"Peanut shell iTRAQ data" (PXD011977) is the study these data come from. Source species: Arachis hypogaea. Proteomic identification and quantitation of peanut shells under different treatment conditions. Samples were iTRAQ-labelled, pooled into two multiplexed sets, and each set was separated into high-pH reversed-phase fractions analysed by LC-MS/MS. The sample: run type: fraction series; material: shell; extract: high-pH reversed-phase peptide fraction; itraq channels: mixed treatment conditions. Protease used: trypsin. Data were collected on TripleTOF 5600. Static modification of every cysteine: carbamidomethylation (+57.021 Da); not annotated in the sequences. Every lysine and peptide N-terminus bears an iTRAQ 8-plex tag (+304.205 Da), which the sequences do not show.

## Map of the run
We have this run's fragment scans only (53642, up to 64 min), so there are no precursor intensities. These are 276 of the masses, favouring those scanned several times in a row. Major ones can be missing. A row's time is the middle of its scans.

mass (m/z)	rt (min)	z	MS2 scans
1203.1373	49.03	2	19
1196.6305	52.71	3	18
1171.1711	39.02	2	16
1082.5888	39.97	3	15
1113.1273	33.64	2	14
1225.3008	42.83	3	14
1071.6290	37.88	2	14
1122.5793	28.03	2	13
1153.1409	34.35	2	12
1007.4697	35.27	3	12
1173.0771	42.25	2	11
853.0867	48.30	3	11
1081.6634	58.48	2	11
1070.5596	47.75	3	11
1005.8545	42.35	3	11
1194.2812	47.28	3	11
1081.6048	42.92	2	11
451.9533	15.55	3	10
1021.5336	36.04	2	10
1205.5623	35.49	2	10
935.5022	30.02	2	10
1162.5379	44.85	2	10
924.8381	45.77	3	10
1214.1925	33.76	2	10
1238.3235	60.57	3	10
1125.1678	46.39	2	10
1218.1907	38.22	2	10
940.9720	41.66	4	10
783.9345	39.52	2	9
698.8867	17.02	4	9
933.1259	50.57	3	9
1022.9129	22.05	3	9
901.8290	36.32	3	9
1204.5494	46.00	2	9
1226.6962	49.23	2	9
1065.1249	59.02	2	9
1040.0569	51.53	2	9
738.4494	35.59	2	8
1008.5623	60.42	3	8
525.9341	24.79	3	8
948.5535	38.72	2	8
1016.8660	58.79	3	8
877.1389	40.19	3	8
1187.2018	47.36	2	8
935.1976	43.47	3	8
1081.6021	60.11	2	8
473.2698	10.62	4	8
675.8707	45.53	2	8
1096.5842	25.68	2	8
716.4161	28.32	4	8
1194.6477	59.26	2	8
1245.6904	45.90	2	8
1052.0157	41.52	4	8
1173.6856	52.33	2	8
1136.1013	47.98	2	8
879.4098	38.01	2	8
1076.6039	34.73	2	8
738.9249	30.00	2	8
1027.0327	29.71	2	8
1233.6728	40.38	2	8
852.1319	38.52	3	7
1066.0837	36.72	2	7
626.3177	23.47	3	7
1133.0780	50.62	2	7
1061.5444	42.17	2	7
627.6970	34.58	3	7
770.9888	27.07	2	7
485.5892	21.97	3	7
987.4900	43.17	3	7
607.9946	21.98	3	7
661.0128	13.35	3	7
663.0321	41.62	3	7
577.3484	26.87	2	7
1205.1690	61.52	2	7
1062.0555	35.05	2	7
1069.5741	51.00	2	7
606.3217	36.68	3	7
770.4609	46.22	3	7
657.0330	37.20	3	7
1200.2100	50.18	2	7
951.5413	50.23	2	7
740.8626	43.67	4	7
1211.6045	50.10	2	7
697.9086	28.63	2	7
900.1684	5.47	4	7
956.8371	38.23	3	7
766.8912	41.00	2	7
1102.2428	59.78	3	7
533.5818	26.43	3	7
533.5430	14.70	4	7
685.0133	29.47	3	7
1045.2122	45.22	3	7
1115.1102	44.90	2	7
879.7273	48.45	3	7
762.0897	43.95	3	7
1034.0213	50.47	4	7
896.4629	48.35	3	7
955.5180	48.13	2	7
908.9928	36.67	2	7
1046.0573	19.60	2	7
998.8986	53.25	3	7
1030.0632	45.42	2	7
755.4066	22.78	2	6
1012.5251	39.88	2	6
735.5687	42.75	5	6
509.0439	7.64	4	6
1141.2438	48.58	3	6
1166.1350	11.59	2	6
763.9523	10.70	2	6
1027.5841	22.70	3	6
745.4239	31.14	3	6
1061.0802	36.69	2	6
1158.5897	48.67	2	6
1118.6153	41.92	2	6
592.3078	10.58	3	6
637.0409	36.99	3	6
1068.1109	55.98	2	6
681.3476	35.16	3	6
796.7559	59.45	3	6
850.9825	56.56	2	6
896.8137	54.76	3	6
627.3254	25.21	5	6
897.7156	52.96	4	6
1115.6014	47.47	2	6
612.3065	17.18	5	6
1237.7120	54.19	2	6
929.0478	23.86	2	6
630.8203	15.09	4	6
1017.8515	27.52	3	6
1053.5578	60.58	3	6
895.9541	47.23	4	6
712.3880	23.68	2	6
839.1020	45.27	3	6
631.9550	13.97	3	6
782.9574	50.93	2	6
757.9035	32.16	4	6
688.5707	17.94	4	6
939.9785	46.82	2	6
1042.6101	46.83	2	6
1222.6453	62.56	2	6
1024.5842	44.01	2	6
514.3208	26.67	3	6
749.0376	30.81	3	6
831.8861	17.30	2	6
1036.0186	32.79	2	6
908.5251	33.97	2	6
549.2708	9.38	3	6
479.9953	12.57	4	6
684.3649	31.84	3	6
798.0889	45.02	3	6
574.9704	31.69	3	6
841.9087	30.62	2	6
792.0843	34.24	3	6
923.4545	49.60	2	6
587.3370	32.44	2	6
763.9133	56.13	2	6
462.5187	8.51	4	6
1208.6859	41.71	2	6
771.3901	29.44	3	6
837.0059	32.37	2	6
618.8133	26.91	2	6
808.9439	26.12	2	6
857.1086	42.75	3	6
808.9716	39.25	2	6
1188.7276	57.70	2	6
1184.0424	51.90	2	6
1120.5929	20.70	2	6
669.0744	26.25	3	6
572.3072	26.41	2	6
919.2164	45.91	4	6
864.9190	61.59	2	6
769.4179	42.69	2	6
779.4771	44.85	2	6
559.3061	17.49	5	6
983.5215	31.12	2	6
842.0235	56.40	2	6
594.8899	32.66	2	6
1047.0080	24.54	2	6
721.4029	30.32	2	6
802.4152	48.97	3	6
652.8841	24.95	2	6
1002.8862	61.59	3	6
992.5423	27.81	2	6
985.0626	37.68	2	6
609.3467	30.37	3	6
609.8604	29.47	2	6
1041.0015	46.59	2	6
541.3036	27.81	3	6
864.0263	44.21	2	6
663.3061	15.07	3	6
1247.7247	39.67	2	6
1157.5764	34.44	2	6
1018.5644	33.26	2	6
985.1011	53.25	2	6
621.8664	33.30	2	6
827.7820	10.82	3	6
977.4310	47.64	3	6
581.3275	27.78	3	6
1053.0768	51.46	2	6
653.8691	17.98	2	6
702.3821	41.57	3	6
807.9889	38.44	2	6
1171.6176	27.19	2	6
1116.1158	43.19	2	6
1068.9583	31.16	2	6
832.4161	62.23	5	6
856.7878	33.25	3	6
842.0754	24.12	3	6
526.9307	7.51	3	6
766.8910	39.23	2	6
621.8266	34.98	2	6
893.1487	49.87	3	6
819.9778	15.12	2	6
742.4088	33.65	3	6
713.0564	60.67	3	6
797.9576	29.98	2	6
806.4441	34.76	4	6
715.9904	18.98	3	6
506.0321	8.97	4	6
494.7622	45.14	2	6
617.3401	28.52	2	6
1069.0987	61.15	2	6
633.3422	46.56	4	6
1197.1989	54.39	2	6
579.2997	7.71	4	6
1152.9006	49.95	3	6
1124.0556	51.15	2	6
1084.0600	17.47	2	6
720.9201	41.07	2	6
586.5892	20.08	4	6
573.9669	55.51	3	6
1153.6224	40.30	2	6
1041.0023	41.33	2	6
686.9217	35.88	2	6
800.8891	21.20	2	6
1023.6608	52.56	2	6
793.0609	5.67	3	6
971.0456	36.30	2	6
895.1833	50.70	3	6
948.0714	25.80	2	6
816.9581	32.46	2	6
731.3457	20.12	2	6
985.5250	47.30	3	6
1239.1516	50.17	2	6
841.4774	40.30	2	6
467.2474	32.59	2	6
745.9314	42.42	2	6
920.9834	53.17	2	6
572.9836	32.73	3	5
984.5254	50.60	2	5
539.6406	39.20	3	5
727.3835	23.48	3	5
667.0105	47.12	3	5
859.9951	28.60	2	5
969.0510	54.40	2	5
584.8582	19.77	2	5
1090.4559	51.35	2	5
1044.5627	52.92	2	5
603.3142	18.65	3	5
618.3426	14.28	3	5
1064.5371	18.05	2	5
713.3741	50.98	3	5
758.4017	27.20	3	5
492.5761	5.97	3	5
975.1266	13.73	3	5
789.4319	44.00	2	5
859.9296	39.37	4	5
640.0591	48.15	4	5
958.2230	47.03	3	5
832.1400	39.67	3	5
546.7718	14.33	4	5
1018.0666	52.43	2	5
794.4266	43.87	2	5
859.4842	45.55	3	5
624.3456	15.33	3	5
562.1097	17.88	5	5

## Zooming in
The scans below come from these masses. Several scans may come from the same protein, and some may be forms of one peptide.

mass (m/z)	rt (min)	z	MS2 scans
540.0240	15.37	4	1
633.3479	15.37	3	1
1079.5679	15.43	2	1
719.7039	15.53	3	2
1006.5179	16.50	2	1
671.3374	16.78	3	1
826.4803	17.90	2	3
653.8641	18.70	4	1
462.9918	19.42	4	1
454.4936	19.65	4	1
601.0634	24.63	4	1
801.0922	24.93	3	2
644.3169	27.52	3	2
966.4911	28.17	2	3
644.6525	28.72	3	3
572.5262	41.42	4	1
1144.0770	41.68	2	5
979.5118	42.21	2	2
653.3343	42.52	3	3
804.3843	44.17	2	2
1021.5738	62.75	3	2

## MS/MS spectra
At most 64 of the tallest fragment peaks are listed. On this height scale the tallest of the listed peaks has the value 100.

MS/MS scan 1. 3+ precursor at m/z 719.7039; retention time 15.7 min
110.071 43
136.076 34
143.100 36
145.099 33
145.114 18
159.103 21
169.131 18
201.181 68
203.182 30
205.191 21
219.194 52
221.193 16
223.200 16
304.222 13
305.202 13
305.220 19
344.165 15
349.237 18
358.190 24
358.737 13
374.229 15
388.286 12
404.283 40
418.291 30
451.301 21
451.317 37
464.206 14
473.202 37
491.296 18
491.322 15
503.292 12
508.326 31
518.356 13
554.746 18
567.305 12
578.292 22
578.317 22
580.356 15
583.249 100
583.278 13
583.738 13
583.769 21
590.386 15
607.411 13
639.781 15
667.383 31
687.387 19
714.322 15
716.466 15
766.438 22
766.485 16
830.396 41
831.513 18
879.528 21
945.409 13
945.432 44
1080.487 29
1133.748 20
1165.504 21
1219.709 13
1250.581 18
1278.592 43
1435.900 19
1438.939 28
Shortlist:
1. SEGHDDYGLLVSEK (99%)
Source protein: Calnexin homolog (Ahy_A03g012339, A0A445DT61)
Peak labels:
  583.249 b8^2+
  945.432 b6
  110.071 Imm-H
  1278.592 b9
  830.396 b5
  451.317 y1
  136.076 Imm-Y
  667.383 y3
  358.190 b4^2+
  578.317 b3
  1165.504 b8
  879.528 y5
  554.746 b7^2+
  580.356 y2
  464.206 b6-H2O^2+

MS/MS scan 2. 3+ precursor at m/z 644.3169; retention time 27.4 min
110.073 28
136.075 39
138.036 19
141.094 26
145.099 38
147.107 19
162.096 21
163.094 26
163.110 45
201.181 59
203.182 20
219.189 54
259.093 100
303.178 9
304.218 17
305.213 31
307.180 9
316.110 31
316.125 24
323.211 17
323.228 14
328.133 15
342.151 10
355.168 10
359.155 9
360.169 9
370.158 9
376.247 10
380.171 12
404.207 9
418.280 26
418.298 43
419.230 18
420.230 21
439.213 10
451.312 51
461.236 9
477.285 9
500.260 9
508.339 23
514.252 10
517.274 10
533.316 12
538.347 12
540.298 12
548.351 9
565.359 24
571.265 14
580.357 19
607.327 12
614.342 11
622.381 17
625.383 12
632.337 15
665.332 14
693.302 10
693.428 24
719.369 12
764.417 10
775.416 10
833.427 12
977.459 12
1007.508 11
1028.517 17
Shortlist:
1. IFQFNGSNSSIQER (90%)
Source protein: HP domain-containing protein (Ahy_A04g020442, A0A445DHR0)
Peak labels:
  418.298 b1
  305.213 cleaved tag
  565.359 b2
  693.428 b3
  632.337 y5
  977.459 y9
  719.369 y6
  833.427 y7

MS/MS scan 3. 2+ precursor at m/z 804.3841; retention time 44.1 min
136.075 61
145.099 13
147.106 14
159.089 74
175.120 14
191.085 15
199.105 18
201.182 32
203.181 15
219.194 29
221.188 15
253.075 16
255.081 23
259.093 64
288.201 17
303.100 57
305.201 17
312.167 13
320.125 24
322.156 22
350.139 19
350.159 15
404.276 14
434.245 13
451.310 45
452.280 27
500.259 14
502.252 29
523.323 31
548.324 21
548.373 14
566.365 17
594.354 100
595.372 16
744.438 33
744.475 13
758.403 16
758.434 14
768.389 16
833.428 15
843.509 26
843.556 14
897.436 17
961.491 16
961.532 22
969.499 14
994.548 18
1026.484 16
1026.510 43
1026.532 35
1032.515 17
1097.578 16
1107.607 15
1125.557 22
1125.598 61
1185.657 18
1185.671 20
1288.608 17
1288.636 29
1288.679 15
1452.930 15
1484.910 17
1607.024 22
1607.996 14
Shortlist:
1. FAAPYDGVYWD (99%)
Source protein: 1,4-alpha-glucan-branching enzyme 1, chloroplastic/amyloplastic (Ahy_A08g037742, A0A445BRM6)
Peak labels:
  594.354 b3
  159.089 Imm-W
  136.075 Imm-Y
  1125.598 b8
  1026.510 b7
  523.323 b2
  1288.636 b9
  452.280 b1
  320.125 y2
  566.365 a3
  969.499 b6

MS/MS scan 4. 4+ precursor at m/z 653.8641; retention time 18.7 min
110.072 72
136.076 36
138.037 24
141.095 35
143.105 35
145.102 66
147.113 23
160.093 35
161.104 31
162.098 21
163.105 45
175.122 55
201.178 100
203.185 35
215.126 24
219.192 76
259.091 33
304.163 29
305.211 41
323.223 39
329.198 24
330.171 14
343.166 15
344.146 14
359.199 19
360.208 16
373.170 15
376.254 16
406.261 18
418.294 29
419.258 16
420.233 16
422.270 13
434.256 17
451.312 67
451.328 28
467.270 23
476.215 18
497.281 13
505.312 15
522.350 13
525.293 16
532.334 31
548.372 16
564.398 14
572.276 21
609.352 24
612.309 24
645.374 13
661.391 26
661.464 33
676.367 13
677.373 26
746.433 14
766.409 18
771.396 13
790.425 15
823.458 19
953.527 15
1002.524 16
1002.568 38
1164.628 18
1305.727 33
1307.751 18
Shortlist:
1. INEEETAKEDAIPLK (45%)
Source protein: Uncharacterized protein (Ahy_B03g063600, A0A444ZXK5), if the peptide is right
Peak labels:
  451.312 y1
  305.211 cleaved tag
  661.464 y3
  532.334 b2
  418.294 b1
  661.391 b3
  1002.524 b6-H2O
  790.425 b4
  564.398 y2

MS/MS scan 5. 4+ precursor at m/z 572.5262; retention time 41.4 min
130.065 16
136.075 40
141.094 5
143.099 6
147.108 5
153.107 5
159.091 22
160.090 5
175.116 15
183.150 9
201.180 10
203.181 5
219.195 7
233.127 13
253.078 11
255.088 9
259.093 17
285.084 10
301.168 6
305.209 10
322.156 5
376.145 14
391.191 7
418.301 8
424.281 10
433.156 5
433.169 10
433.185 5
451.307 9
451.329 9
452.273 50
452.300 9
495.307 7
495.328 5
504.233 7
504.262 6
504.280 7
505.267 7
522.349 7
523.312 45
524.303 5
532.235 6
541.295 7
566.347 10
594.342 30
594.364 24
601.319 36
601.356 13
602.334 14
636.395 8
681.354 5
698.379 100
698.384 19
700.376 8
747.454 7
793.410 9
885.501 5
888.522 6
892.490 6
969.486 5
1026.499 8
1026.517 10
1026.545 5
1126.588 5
Relative to scan 3, the neutral mass is about 679.32 Da heavier. Shared peaks include scan 3's b1, b2, b3, b6 and b7.
Shortlist:
1. FAAPYDGVYWDPPLSER (99%)
Source protein: 1,4-alpha-glucan-branching enzyme 1, chloroplastic/amyloplastic (Ahy_A08g037742, A0A445BRM6)
Peak labels:
  452.273 b1
  523.312 b2
  136.075 Imm-Y
  601.319 y5
  594.364 b3
  159.091 Imm-W
  698.384 y6
  175.116 y1
  1026.517 b7
  305.209 cleaved tag
  566.347 a3
  433.169 internal PYDG
  424.281 a1
  391.191 y3
  504.280 y4
  301.168 y5^2+
  532.235 internal PYDGV
  969.486 b6
  495.328 a2
  681.354 y6-NH3

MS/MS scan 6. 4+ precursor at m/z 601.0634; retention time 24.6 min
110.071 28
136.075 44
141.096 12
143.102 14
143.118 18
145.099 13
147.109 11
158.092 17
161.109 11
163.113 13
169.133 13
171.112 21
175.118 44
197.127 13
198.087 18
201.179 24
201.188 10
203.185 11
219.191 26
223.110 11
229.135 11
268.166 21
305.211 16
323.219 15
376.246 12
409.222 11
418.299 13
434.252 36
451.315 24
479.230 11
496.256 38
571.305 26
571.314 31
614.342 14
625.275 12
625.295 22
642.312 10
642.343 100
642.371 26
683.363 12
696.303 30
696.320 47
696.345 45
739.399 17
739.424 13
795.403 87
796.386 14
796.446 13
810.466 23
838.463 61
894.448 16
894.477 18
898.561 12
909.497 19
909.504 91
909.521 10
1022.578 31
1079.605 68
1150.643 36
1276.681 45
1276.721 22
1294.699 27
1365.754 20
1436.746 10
Shortlist:
1. EHAPVALGASGAAAVVAESYAR (99%)
Source protein: 3-isopropylmalate dehydratase (DS421_19g637470, A0A6B9V4X4)
Peak labels:
  642.343 b3
  909.504 b6
  795.403 y7
  1079.605 b8
  838.463 b5
  696.320 y6
  1276.681 b11-H2O
  136.075 Imm-Y
  175.118 y1
  496.256 y4
  1150.643 b9
  434.252 b1
  1022.578 b7
  571.314 b2
  110.071 Imm-H
  1294.699 b11
  625.295 y5
  268.166 internal APV
  171.112 internal VA
  1365.754 b12
  143.118 internal VA-CO
  894.477 y8
  158.092 y1-NH3
  739.399 b4
  305.211 cleaved tag
  614.342 a3
  169.133 internal PV-CO
  197.127 internal PV
  683.363 b12^2+
  479.230 y4-NH3
  409.222 y3
  1436.746 b13

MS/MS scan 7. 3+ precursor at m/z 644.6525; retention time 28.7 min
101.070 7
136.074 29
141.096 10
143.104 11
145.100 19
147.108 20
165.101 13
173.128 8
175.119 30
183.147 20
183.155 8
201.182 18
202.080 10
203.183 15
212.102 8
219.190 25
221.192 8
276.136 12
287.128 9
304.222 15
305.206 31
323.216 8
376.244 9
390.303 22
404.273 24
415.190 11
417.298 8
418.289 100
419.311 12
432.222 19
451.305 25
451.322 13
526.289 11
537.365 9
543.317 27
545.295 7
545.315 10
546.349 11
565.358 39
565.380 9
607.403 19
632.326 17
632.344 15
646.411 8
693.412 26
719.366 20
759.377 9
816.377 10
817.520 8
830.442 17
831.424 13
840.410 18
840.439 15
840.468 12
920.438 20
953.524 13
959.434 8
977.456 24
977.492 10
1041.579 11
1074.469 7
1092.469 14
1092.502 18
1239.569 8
Against scan 2, the neutral mass is about 1.01 Da heavier. Shared peaks include scan 2's b1, b2, b3, y5, y6 and y9.
Shortlist:
1. IFQFN(deam)GSNSSIQER (90%)
2. IFQFNGSNSSIQER as its M+1 isotope (5%)
Source protein: HP domain-containing protein (Ahy_A04g020442, A0A445DHR0)
Peak labels (best match):
  418.289 b1
  565.358 b2
  175.119 y1
  693.412 b3
  977.456 y9
  390.303 a1
  719.366 y6
  920.438 y8
  432.222 y3
  1092.502 y10
  632.344 y5
  415.190 y3-NH3
  816.377 y7-NH3
  537.365 a2
  1239.569 y11
  1074.469 y10-H2O
  101.070 Imm-Q
  545.295 y4

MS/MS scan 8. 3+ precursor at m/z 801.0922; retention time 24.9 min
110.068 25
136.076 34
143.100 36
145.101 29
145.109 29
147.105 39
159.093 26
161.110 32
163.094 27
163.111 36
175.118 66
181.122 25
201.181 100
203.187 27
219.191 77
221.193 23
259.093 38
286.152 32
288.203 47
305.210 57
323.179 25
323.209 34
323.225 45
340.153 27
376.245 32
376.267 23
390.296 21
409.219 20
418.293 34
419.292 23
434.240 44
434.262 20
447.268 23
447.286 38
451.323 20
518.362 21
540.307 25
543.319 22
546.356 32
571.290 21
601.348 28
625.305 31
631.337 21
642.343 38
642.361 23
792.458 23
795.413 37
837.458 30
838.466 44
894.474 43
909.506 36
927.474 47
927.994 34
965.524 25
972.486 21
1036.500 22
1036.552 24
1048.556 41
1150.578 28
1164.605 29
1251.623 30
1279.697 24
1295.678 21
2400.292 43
Same neutral mass as scan 6, at another charge and at about the same time. Recurring here: that scan's b3, b5, b6, y1, y3, y5, y7 and y8.
Shortlist:
1. EHAPVALGASGAAAVVAESYAR (99%)
Source protein: 3-isopropylmalate dehydratase (DS421_19g637470, A0A6B9V4X4)
Peak labels:
  175.118 y1
  305.210 cleaved tag
  838.466 b5
  894.474 y8
  642.343 b3
  795.413 y7
  909.506 b6
  136.076 Imm-Y
  625.305 y5
  1251.623 y13
  1164.605 y12
  340.153 y6-NH3^2+
  540.307 b8^2+
  1036.552 y10
  543.319 a2
  409.219 y3
  434.262 b1

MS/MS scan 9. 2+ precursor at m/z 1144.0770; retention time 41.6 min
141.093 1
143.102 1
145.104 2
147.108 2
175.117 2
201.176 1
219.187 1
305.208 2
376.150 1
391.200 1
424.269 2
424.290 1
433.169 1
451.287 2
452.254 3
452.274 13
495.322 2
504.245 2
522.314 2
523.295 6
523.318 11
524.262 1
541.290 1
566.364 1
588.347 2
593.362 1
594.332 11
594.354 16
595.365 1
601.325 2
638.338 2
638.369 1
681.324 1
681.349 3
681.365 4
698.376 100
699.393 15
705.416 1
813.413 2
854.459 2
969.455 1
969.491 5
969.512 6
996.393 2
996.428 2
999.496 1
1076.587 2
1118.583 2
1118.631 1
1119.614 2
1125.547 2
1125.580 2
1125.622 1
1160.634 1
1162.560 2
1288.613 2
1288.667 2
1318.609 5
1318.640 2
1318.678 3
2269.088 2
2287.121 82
The same neutral mass as scan 5, at another charge and at about the same time. Shared peaks include that scan's b1, b2, b3, b6, y1, y3, y5 and y6.
Shortlist:
1. FAAPYDGVYWDPPLSER (99%)
Source protein: 1,4-alpha-glucan-branching enzyme 1, chloroplastic/amyloplastic (Ahy_A08g037742, A0A445BRM6)
Peak labels:
  698.376 y6
  2287.121 precursor
  594.354 b3
  452.274 b1
  523.318 b2
  969.491 b6
  681.349 y6-NH3
  175.117 y1
  1162.560 y9
  1125.580 b8
  1318.640 y11
  854.459 b5
  813.413 y7
  1288.667 b9
  601.325 y5
  495.322 a2
  566.364 a3
  376.150 internal PYD
  999.496 y8
  424.290 a1
  391.200 y3
  433.169 internal PYDG

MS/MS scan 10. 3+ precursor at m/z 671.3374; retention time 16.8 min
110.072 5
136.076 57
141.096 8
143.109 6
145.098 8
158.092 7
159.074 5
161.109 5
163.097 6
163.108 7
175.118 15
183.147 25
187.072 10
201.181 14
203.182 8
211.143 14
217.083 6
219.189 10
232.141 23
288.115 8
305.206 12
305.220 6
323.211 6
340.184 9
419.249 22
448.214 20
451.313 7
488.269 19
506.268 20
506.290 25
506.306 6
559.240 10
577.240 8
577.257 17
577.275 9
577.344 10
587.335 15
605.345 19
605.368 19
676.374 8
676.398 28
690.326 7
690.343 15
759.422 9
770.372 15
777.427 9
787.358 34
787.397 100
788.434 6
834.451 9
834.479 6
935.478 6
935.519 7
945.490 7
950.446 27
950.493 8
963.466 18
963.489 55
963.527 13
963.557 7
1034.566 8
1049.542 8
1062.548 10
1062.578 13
Shortlist:
1. NSVATGEVYPLESEGR (99%)
Source protein: 3-isopropylmalate dehydratase (DS421_19g637470, A0A6B9V4X4)
Peak labels:
  787.397 y7
  136.076 Imm-Y
  963.489 b7
  676.398 b4
  950.446 y8
  506.290 b2
  232.141 y2
  419.249 b1
  448.214 y4
  488.269 b2-H2O
  605.345 b3
  577.257 y5
  175.118 y1
  770.372 y7-NH3
  690.343 y6
  587.335 b3-H2O
  211.143 internal PL
  1062.578 b8
  559.240 y5-H2O
  187.072 internal GE
  834.451 b6
  340.184 internal PLE
  777.427 b5
  759.422 b5-H2O
  1049.542 y9
  158.092 y1-NH3
  945.490 b7-H2O
  217.083 internal ES

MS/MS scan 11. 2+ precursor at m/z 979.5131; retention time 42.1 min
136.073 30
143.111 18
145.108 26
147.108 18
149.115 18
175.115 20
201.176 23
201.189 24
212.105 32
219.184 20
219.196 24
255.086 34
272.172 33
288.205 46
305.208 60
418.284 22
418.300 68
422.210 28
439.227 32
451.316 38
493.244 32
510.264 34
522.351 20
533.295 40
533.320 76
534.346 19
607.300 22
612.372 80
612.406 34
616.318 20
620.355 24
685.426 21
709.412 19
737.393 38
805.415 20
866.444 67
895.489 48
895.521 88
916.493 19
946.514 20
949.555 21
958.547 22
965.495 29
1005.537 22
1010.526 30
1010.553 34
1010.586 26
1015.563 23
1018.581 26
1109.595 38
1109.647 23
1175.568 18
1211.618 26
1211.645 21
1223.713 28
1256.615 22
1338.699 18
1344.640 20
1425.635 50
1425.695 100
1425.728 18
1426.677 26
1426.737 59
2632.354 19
Shortlist:
1. IN(deam)SYTEFADNILPR (60%)
Source protein: 1,4-alpha-glucan-branching enzyme 1, chloroplastic/amyloplastic (Ahy_A08g037742, A0A445BRM6), if the peptide is right
Peak labels:
  1425.695 y12
  612.372 y5
  533.320 b2
  418.300 b1
  866.444 b5-H2O
  272.172 y2
  620.355 b3
  709.412 y6-H2O

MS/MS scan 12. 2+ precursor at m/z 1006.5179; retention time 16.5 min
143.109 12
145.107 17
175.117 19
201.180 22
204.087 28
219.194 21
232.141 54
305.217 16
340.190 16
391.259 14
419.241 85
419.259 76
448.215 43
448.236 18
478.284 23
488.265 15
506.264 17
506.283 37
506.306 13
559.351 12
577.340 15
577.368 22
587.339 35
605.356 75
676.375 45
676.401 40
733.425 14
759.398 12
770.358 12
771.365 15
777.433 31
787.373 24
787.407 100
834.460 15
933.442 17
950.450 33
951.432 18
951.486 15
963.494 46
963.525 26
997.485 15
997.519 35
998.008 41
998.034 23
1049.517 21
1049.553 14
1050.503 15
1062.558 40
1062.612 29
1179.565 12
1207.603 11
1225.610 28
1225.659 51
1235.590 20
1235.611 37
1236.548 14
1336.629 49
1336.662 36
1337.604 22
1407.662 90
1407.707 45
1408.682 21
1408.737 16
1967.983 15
Same neutral mass as scan 10, in a different charge state and at about the same time. Shared peaks include scan 10's b6, b7, b8, y1, y2, y4, y7 and y8.
Shortlist:
1. NSVATGEVYPLESEGR (99%)
Source protein: 3-isopropylmalate dehydratase (DS421_19g637470, A0A6B9V4X4)
Peak labels:
  787.407 y7
  1407.662 y13
  419.259 b1
  605.356 b3
  232.141 y2
  1225.659 b9
  1336.629 y12
  963.494 b7
  448.215 y4
  998.008 precursor-NH3^2+
  676.401 b4
  1062.558 b8
  506.283 b2
  587.339 b3-H2O
  997.519 precursor-H2O^2+
  950.450 y8
  777.433 b5
  478.284 a2
  577.368 a3
  1049.517 y9
  1235.590 y11
  175.117 y1
  933.442 y8-NH3
  834.460 b6
  391.259 a1
  770.358 y7-NH3
  1207.603 b9-H2O

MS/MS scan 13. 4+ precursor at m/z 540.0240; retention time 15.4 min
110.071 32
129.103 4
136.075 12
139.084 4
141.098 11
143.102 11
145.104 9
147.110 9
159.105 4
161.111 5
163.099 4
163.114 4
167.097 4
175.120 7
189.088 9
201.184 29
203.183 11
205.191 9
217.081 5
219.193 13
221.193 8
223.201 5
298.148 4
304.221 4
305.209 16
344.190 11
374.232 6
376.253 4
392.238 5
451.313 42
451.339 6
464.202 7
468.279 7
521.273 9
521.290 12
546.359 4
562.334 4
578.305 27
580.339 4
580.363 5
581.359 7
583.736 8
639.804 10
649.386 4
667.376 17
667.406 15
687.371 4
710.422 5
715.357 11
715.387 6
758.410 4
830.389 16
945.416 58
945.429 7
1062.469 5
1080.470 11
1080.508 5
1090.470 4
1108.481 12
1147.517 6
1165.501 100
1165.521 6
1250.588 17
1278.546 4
The same neutral mass as scan 1, at another charge and at about the same time. Shared peaks include that scan's b3, b5, b6, b8, y1 and y2.
Shortlist:
1. SEGHDDYGLLVSEK (99%)
Source protein: Calnexin homolog (Ahy_A03g012339, A0A445DT61)
Peak labels:
  1165.501 b8
  945.416 b6
  451.313 y1
  110.071 Imm-H
  578.305 b3
  830.389 b5
  305.209 cleaved tag
  667.406 y3
  136.075 Imm-Y
  1108.481 b7
  521.290 b2
  715.357 b4
  639.804 b9^2+
  189.088 internal SE-CO
  464.202 b6-H2O^2+
  1147.517 b8-H2O
  392.238 b1
  580.363 y2
  217.081 internal SE
  687.371 a4
  1090.470 b7-H2O
  649.386 y3-H2O

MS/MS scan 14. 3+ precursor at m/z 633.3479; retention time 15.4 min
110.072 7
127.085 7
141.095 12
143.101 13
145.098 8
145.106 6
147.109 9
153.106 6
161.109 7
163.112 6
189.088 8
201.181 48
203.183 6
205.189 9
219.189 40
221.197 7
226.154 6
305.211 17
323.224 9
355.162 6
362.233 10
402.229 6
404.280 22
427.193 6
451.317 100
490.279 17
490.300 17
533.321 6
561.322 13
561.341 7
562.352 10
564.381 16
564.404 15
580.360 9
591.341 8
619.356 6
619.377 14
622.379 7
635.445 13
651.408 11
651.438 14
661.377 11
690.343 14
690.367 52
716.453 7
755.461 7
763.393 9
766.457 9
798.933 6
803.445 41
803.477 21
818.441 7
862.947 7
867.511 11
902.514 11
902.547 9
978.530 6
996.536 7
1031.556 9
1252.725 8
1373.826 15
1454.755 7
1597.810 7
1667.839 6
Shortlist:
1. GQAELVETDSLK (99%)
Source protein: HP domain-containing protein (Ahy_A04g020442, A0A445DHR0)
Peak labels:
  451.317 y1
  690.367 b4
  803.445 b5
  305.211 cleaved tag
  490.300 b2
  564.404 y2
  651.438 y3
  561.322 b3
  867.511 y5
  902.514 b6
  362.233 b1
  1031.556 b7
  766.457 y4
  996.536 y6
  978.530 y6-H2O

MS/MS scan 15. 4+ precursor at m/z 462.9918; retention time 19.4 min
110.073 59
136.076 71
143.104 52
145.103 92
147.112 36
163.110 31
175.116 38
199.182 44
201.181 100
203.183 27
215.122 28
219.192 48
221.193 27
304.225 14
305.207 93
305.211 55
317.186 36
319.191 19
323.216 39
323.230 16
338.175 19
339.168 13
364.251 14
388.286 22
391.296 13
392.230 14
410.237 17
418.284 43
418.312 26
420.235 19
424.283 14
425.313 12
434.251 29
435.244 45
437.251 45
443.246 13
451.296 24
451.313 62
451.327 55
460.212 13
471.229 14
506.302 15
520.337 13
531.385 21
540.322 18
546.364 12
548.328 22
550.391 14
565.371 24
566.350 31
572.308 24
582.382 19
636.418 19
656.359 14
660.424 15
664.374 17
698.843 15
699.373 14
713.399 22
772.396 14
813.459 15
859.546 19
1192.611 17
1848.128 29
Shortlist:
1. FGFNREEGGIVYR as its M+1 isotope (35%)
Source protein: 1,4-alpha-glucan-branching enzyme 1, chloroplastic/amyloplastic (Ahy_A08g037742, A0A445BRM6), if the peptide is right
Peak labels:
  136.076 Imm-Y
  305.211 cleaved tag
  437.251 y3
  175.116 y1
  338.175 y2
  1192.611 y10
  664.374 y6
  698.843 y12^2+
  424.283 a1
  656.359 b3

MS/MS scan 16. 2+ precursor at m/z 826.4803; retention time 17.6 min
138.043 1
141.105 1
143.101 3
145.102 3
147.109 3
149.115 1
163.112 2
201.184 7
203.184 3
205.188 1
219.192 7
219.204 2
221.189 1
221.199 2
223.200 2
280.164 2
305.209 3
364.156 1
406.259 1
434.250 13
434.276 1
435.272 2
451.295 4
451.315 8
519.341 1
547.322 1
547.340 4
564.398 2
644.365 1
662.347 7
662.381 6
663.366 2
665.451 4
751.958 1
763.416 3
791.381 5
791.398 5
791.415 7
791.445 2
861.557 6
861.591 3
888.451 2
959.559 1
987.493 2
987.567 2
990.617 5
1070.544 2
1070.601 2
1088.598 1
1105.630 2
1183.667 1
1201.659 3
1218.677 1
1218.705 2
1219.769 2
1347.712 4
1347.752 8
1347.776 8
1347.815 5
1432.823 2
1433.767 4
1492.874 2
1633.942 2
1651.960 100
Shortlist:
1. ELDEPVTLK (99%)
Source protein: Calnexin homolog (Ahy_A03g012339, A0A445DT61)
Peak labels:
  1651.960 precursor
  434.250 b1
  451.315 y1
  791.415 b4
  861.557 y5
  990.617 y6
  665.451 y3
  547.340 b2
  305.209 cleaved tag
  1201.659 b8
  564.398 y2
  1218.705 y8
  1105.630 y7
  1070.544 b7-H2O
  888.451 b5
  406.259 a1
  1088.598 b7
  1183.667 b8-H2O
  519.341 a2
  644.365 b3-H2O

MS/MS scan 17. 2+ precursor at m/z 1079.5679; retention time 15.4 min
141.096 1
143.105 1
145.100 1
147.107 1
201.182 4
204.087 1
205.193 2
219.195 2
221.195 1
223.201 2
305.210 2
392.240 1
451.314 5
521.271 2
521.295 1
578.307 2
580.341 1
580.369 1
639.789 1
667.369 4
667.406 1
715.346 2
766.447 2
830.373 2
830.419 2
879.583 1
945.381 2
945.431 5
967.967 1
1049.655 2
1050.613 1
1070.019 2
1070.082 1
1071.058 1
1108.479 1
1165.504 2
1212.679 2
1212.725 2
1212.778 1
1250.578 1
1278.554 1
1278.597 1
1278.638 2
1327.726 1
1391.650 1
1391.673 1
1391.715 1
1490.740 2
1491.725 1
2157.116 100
Shortlist:
1. SEGHDDYGLLVSEK as its M+1 isotope (99%)
Source protein: Calnexin homolog (Ahy_A03g012339, A0A445DT61)
Peak labels:
  2157.116 precursor
  451.314 y1
  945.431 b6
  766.447 y4
  305.210 cleaved tag
  1049.655 y7
  1165.504 b8
  1490.740 b11
  1212.725 y8
  578.307 b3
  667.406 y3
  1327.726 y9
  1070.082 precursor-H2O^2+
  1108.479 b7
  639.789 b9^2+
  1278.597 b9
  1391.673 b10
  521.295 b2
  392.240 b1
  580.369 y2

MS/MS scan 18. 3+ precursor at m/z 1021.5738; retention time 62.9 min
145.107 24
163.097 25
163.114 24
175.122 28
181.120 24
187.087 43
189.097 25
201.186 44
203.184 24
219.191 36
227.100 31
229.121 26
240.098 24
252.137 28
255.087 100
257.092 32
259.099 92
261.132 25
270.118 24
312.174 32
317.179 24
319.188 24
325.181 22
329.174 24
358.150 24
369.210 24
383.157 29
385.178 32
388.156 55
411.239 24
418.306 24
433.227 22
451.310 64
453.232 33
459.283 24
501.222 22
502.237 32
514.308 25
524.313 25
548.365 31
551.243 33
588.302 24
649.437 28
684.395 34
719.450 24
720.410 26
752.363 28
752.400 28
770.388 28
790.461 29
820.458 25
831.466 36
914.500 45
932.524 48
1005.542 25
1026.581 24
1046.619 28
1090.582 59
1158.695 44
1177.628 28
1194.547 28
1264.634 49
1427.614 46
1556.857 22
Shortlist:
1. IGNIETLLIGSAAGAISSSATFPLEVAR (90%)
Source protein: Adenine nucleotide transporter (Ahy_A06g030402, A0A445CW57)
Peak labels:
  1090.582 y10
  1264.634 y12
  932.524 b6
  914.500 y8-H2O
  1158.695 b8
  831.466 y7
  684.395 y6
  1177.628 y11
  175.122 y1
  229.121 y4-NH3^2+

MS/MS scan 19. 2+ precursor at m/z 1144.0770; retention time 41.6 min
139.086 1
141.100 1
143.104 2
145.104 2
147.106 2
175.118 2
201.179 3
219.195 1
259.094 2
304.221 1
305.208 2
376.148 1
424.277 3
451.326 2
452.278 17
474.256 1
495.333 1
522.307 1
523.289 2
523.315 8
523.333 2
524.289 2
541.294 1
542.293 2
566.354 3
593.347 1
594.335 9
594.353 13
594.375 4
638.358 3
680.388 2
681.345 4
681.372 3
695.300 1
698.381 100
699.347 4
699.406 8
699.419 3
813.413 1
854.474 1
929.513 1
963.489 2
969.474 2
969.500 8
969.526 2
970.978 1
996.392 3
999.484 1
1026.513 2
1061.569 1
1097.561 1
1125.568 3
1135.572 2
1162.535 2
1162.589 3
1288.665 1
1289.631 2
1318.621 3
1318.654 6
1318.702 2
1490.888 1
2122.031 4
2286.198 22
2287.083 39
The same precursor as scan 9 and at about the same time. Recurring here: that scan's b8, b9, y1, y6, y7, y8, y9 and y11.
Shortlist:
1. FAAPYDGVYWDPPLSER (99%)
Source protein: 1,4-alpha-glucan-branching enzyme 1, chloroplastic/amyloplastic (Ahy_A08g037742, A0A445BRM6)
Peak labels:
  698.381 y6
  452.278 b1
  594.353 b3
  969.500 b6
  523.315 b2
  1318.654 y11
  681.345 y6-NH3
  1125.568 b8
  566.354 a3
  1026.513 b7
  175.118 y1
  1135.572 precursor-NH3^2+
  1162.535 y9
  813.413 y7
  1288.665 b9
  495.333 a2
  854.474 b5
  999.484 y8
  695.300 internal PYDGVY
  376.148 internal PYD

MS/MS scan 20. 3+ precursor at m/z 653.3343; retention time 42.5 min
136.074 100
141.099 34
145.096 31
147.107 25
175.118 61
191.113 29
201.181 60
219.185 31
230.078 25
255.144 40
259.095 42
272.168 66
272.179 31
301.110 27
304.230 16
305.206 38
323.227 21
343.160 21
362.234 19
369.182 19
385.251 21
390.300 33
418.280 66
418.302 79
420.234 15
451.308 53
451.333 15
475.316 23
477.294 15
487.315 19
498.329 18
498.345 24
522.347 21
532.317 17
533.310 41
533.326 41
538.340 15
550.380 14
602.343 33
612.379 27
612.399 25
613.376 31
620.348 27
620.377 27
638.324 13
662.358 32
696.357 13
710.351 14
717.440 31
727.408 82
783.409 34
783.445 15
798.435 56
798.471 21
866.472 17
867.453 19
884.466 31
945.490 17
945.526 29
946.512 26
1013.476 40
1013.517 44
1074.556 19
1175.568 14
Shortlist:
1. IN(deam)SYTEFADNILPR (99%)
Source protein: 1,4-alpha-glucan-branching enzyme 1, chloroplastic/amyloplastic (Ahy_A08g037742, A0A445BRM6)
Peak labels:
  136.074 Imm-Y
  727.408 y6
  418.302 b1
  272.168 y2
  175.118 y1
  798.435 y7
  1013.517 b6
  533.326 b2
  255.144 y2-NH3
  783.409 b4
  390.300 a1
  602.343 b3-H2O
  884.466 b5
  945.526 y8
  612.379 y5
  620.348 b3
  230.078 internal DN
  498.345 y4
  385.251 y3
  343.160 internal DNI
  1074.556 y9
  867.453 b5-NH3
  866.472 b5-H2O

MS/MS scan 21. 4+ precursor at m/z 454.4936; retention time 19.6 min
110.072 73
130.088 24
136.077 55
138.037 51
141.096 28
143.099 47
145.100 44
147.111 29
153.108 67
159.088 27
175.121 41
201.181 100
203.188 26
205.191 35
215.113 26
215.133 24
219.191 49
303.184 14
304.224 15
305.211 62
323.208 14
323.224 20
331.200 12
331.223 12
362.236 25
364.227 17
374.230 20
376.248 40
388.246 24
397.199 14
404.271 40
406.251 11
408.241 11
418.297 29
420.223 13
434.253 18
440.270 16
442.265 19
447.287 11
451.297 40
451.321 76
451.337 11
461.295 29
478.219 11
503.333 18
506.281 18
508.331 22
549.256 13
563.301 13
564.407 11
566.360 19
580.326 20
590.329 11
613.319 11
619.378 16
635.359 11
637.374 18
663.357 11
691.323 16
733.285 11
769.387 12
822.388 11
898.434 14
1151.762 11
Shortlist:
1. EDSSGNNGSVLK (75%)
Source protein: Dof-type domain-containing protein (Ahy_B10g106110, A0A444X9S1), if the peptide is right
Peak labels:
  451.321 y1
  404.271 y5^2+
  461.295 y6^2+
  434.253 b1
  590.329 y9^2+
  564.407 y2

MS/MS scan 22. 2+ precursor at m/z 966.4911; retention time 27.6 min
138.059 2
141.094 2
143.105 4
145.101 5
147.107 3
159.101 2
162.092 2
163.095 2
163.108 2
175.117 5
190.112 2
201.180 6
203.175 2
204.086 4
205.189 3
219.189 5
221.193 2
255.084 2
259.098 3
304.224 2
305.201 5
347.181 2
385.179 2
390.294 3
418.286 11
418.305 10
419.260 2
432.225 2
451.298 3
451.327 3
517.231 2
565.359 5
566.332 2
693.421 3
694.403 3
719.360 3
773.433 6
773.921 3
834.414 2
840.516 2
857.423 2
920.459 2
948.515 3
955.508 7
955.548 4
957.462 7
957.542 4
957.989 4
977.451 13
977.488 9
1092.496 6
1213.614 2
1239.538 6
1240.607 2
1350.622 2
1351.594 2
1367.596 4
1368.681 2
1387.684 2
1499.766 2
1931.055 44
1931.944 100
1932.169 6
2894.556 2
Same neutral mass as scan 7, at another charge. The peaks in common include scan 7's b2, b3, y1, y3, y6, y9 and y10.
Shortlist:
1. IFQFN(deam)GSNSSIQER (99%)
Source protein: HP domain-containing protein (Ahy_A04g020442, A0A445DHR0)
Peak labels:
  977.451 y9
  418.305 b1
  955.508 b5
  957.462 precursor-H2O^2+
  1092.496 y10
  1239.538 y11
  175.117 y1
  565.359 b2
  1367.596 y12
  957.989 precursor-NH3^2+
  693.421 b3
  719.360 y6
  390.294 a1
  432.225 y3
  1213.614 b8
  1387.684 b10
  920.459 y8

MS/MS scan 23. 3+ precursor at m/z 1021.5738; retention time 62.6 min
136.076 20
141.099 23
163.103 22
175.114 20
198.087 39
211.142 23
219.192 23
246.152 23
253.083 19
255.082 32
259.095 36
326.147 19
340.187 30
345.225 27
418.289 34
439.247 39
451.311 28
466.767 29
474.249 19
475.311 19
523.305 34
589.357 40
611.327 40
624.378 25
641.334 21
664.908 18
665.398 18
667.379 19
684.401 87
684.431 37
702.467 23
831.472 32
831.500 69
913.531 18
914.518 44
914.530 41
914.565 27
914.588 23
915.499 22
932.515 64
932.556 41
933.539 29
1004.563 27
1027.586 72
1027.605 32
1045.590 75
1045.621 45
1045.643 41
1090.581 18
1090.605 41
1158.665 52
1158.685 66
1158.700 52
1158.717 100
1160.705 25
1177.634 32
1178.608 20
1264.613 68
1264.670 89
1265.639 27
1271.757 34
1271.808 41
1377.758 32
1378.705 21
The same precursor as scan 18 and at about the same time. The peaks in common include that scan's b8, y6, y7, y10 and y11.
Shortlist:
1. IGNIETLLIGSAAGAISSSATFPLEVAR (99%)
Source protein: Adenine nucleotide transporter (Ahy_A06g030402, A0A445CW57)
Peak labels:
  1264.670 y12
  684.401 y6
  831.500 b5
  932.515 y8
  1158.700 b8
  1045.621 b7
  914.518 y8-H2O
  914.530 b6-H2O
  1271.808 b9
  589.357 b3
  684.431 b4-H2O
  418.289 b1
  1027.605 b7-H2O
  831.472 y7
  1177.634 y11
  1377.758 y13
  340.187 internal PLE
  466.767 y8^2+
  345.225 y3
  246.152 y2
  915.499 b6-NH3
  475.311 b2
  667.379 y6-NH3
  1090.581 y10

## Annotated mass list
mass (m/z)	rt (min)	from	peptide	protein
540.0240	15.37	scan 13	SEGHDDYGLLVSEK	Calnexin homolog (A0A445DT61)
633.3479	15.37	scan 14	GQAELVETDSLK	HP domain-containing protein (A0A445DHR0)
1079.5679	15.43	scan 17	SEGHDDYGLLVSEK as its M+1 isotope	Calnexin homolog (A0A445DT61)
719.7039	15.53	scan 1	SEGHDDYGLLVSEK	Calnexin homolog (A0A445DT61)
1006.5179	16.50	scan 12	NSVATGEVYPLESEGR	3-isopropylmalate dehydratase (A0A6B9V4X4)
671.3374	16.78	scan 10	NSVATGEVYPLESEGR	3-isopropylmalate dehydratase (A0A6B9V4X4)
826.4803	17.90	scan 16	ELDEPVTLK	Calnexin homolog (A0A445DT61)
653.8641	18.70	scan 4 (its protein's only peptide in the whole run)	INEEETAKEDAIPLK (only a guess)	Uncharacterized protein (A0A444ZXK5), if the peptide is right (rests on one peptide)
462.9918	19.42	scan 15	FGFNREEGGIVYR as its M+1 isotope (only a guess)	1,4-alpha-glucan-branching enzyme 1, chloroplastic/amyloplastic (A0A445BRM6), if the peptide is right
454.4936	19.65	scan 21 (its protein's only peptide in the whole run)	EDSSGNNGSVLK (uncertain)	Dof-type domain-containing protein (A0A444X9S1), if the peptide is right (rests on one peptide)
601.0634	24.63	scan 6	EHAPVALGASGAAAVVAESYAR	3-isopropylmalate dehydratase (A0A6B9V4X4)
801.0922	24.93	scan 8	EHAPVALGASGAAAVVAESYAR	3-isopropylmalate dehydratase (A0A6B9V4X4)
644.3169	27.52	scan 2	IFQFNGSNSSIQER	HP domain-containing protein (A0A445DHR0)
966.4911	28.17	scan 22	IFQFN(deam)GSNSSIQER	HP domain-containing protein (A0A445DHR0)
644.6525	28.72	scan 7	IFQFN(deam)GSNSSIQER	HP domain-containing protein (A0A445DHR0)
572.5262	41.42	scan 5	FAAPYDGVYWDPPLSER	1,4-alpha-glucan-branching enzyme 1, chloroplastic/amyloplastic (A0A445BRM6)
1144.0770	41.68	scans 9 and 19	FAAPYDGVYWDPPLSER	1,4-alpha-glucan-branching enzyme 1, chloroplastic/amyloplastic (A0A445BRM6)
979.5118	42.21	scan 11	IN(deam)SYTEFADNILPR (uncertain)	1,4-alpha-glucan-branching enzyme 1, chloroplastic/amyloplastic (A0A445BRM6), if the peptide is right
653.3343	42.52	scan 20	IN(deam)SYTEFADNILPR	1,4-alpha-glucan-branching enzyme 1, chloroplastic/amyloplastic (A0A445BRM6)
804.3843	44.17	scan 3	FAAPYDGVYWD	1,4-alpha-glucan-branching enzyme 1, chloroplastic/amyloplastic (A0A445BRM6)
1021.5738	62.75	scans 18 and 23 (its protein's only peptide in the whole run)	IGNIETLLIGSAAGAISSSATFPLEVAR	Adenine nucleotide transporter (A0A445CW57) (rests on one peptide)

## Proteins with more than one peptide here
- Scans 1, 13, 16 and 17: 2 peptides of Calnexin homolog (Ahy_A03g012339, A0A445DT61). These scans cover residues 66-79 and 88-96 of its 542 residues.
- Scans 2, 7, 14 and 22: 2 peptides of HP domain-containing protein (Ahy_A04g020442, A0A445DHR0). These scans cover residues 173-186 and 259-270 of its 966 residues.
- Scans 3, 5, 9, 19 and 20: 3 peptides of 1,4-alpha-glucan-branching enzyme 1, chloroplastic/amyloplastic (Ahy_A08g037742, A0A445BRM6). These scans cover residues 225-241 and 271-284 of its 856 residues. Scans 11 and 15 may belong here too.
- Scans 6, 8, 10 and 12: 2 peptides of 3-isopropylmalate dehydratase (DS421_19g637470, A0A6B9V4X4). These scans cover residues 156-177 and 182-197 of its 256 residues.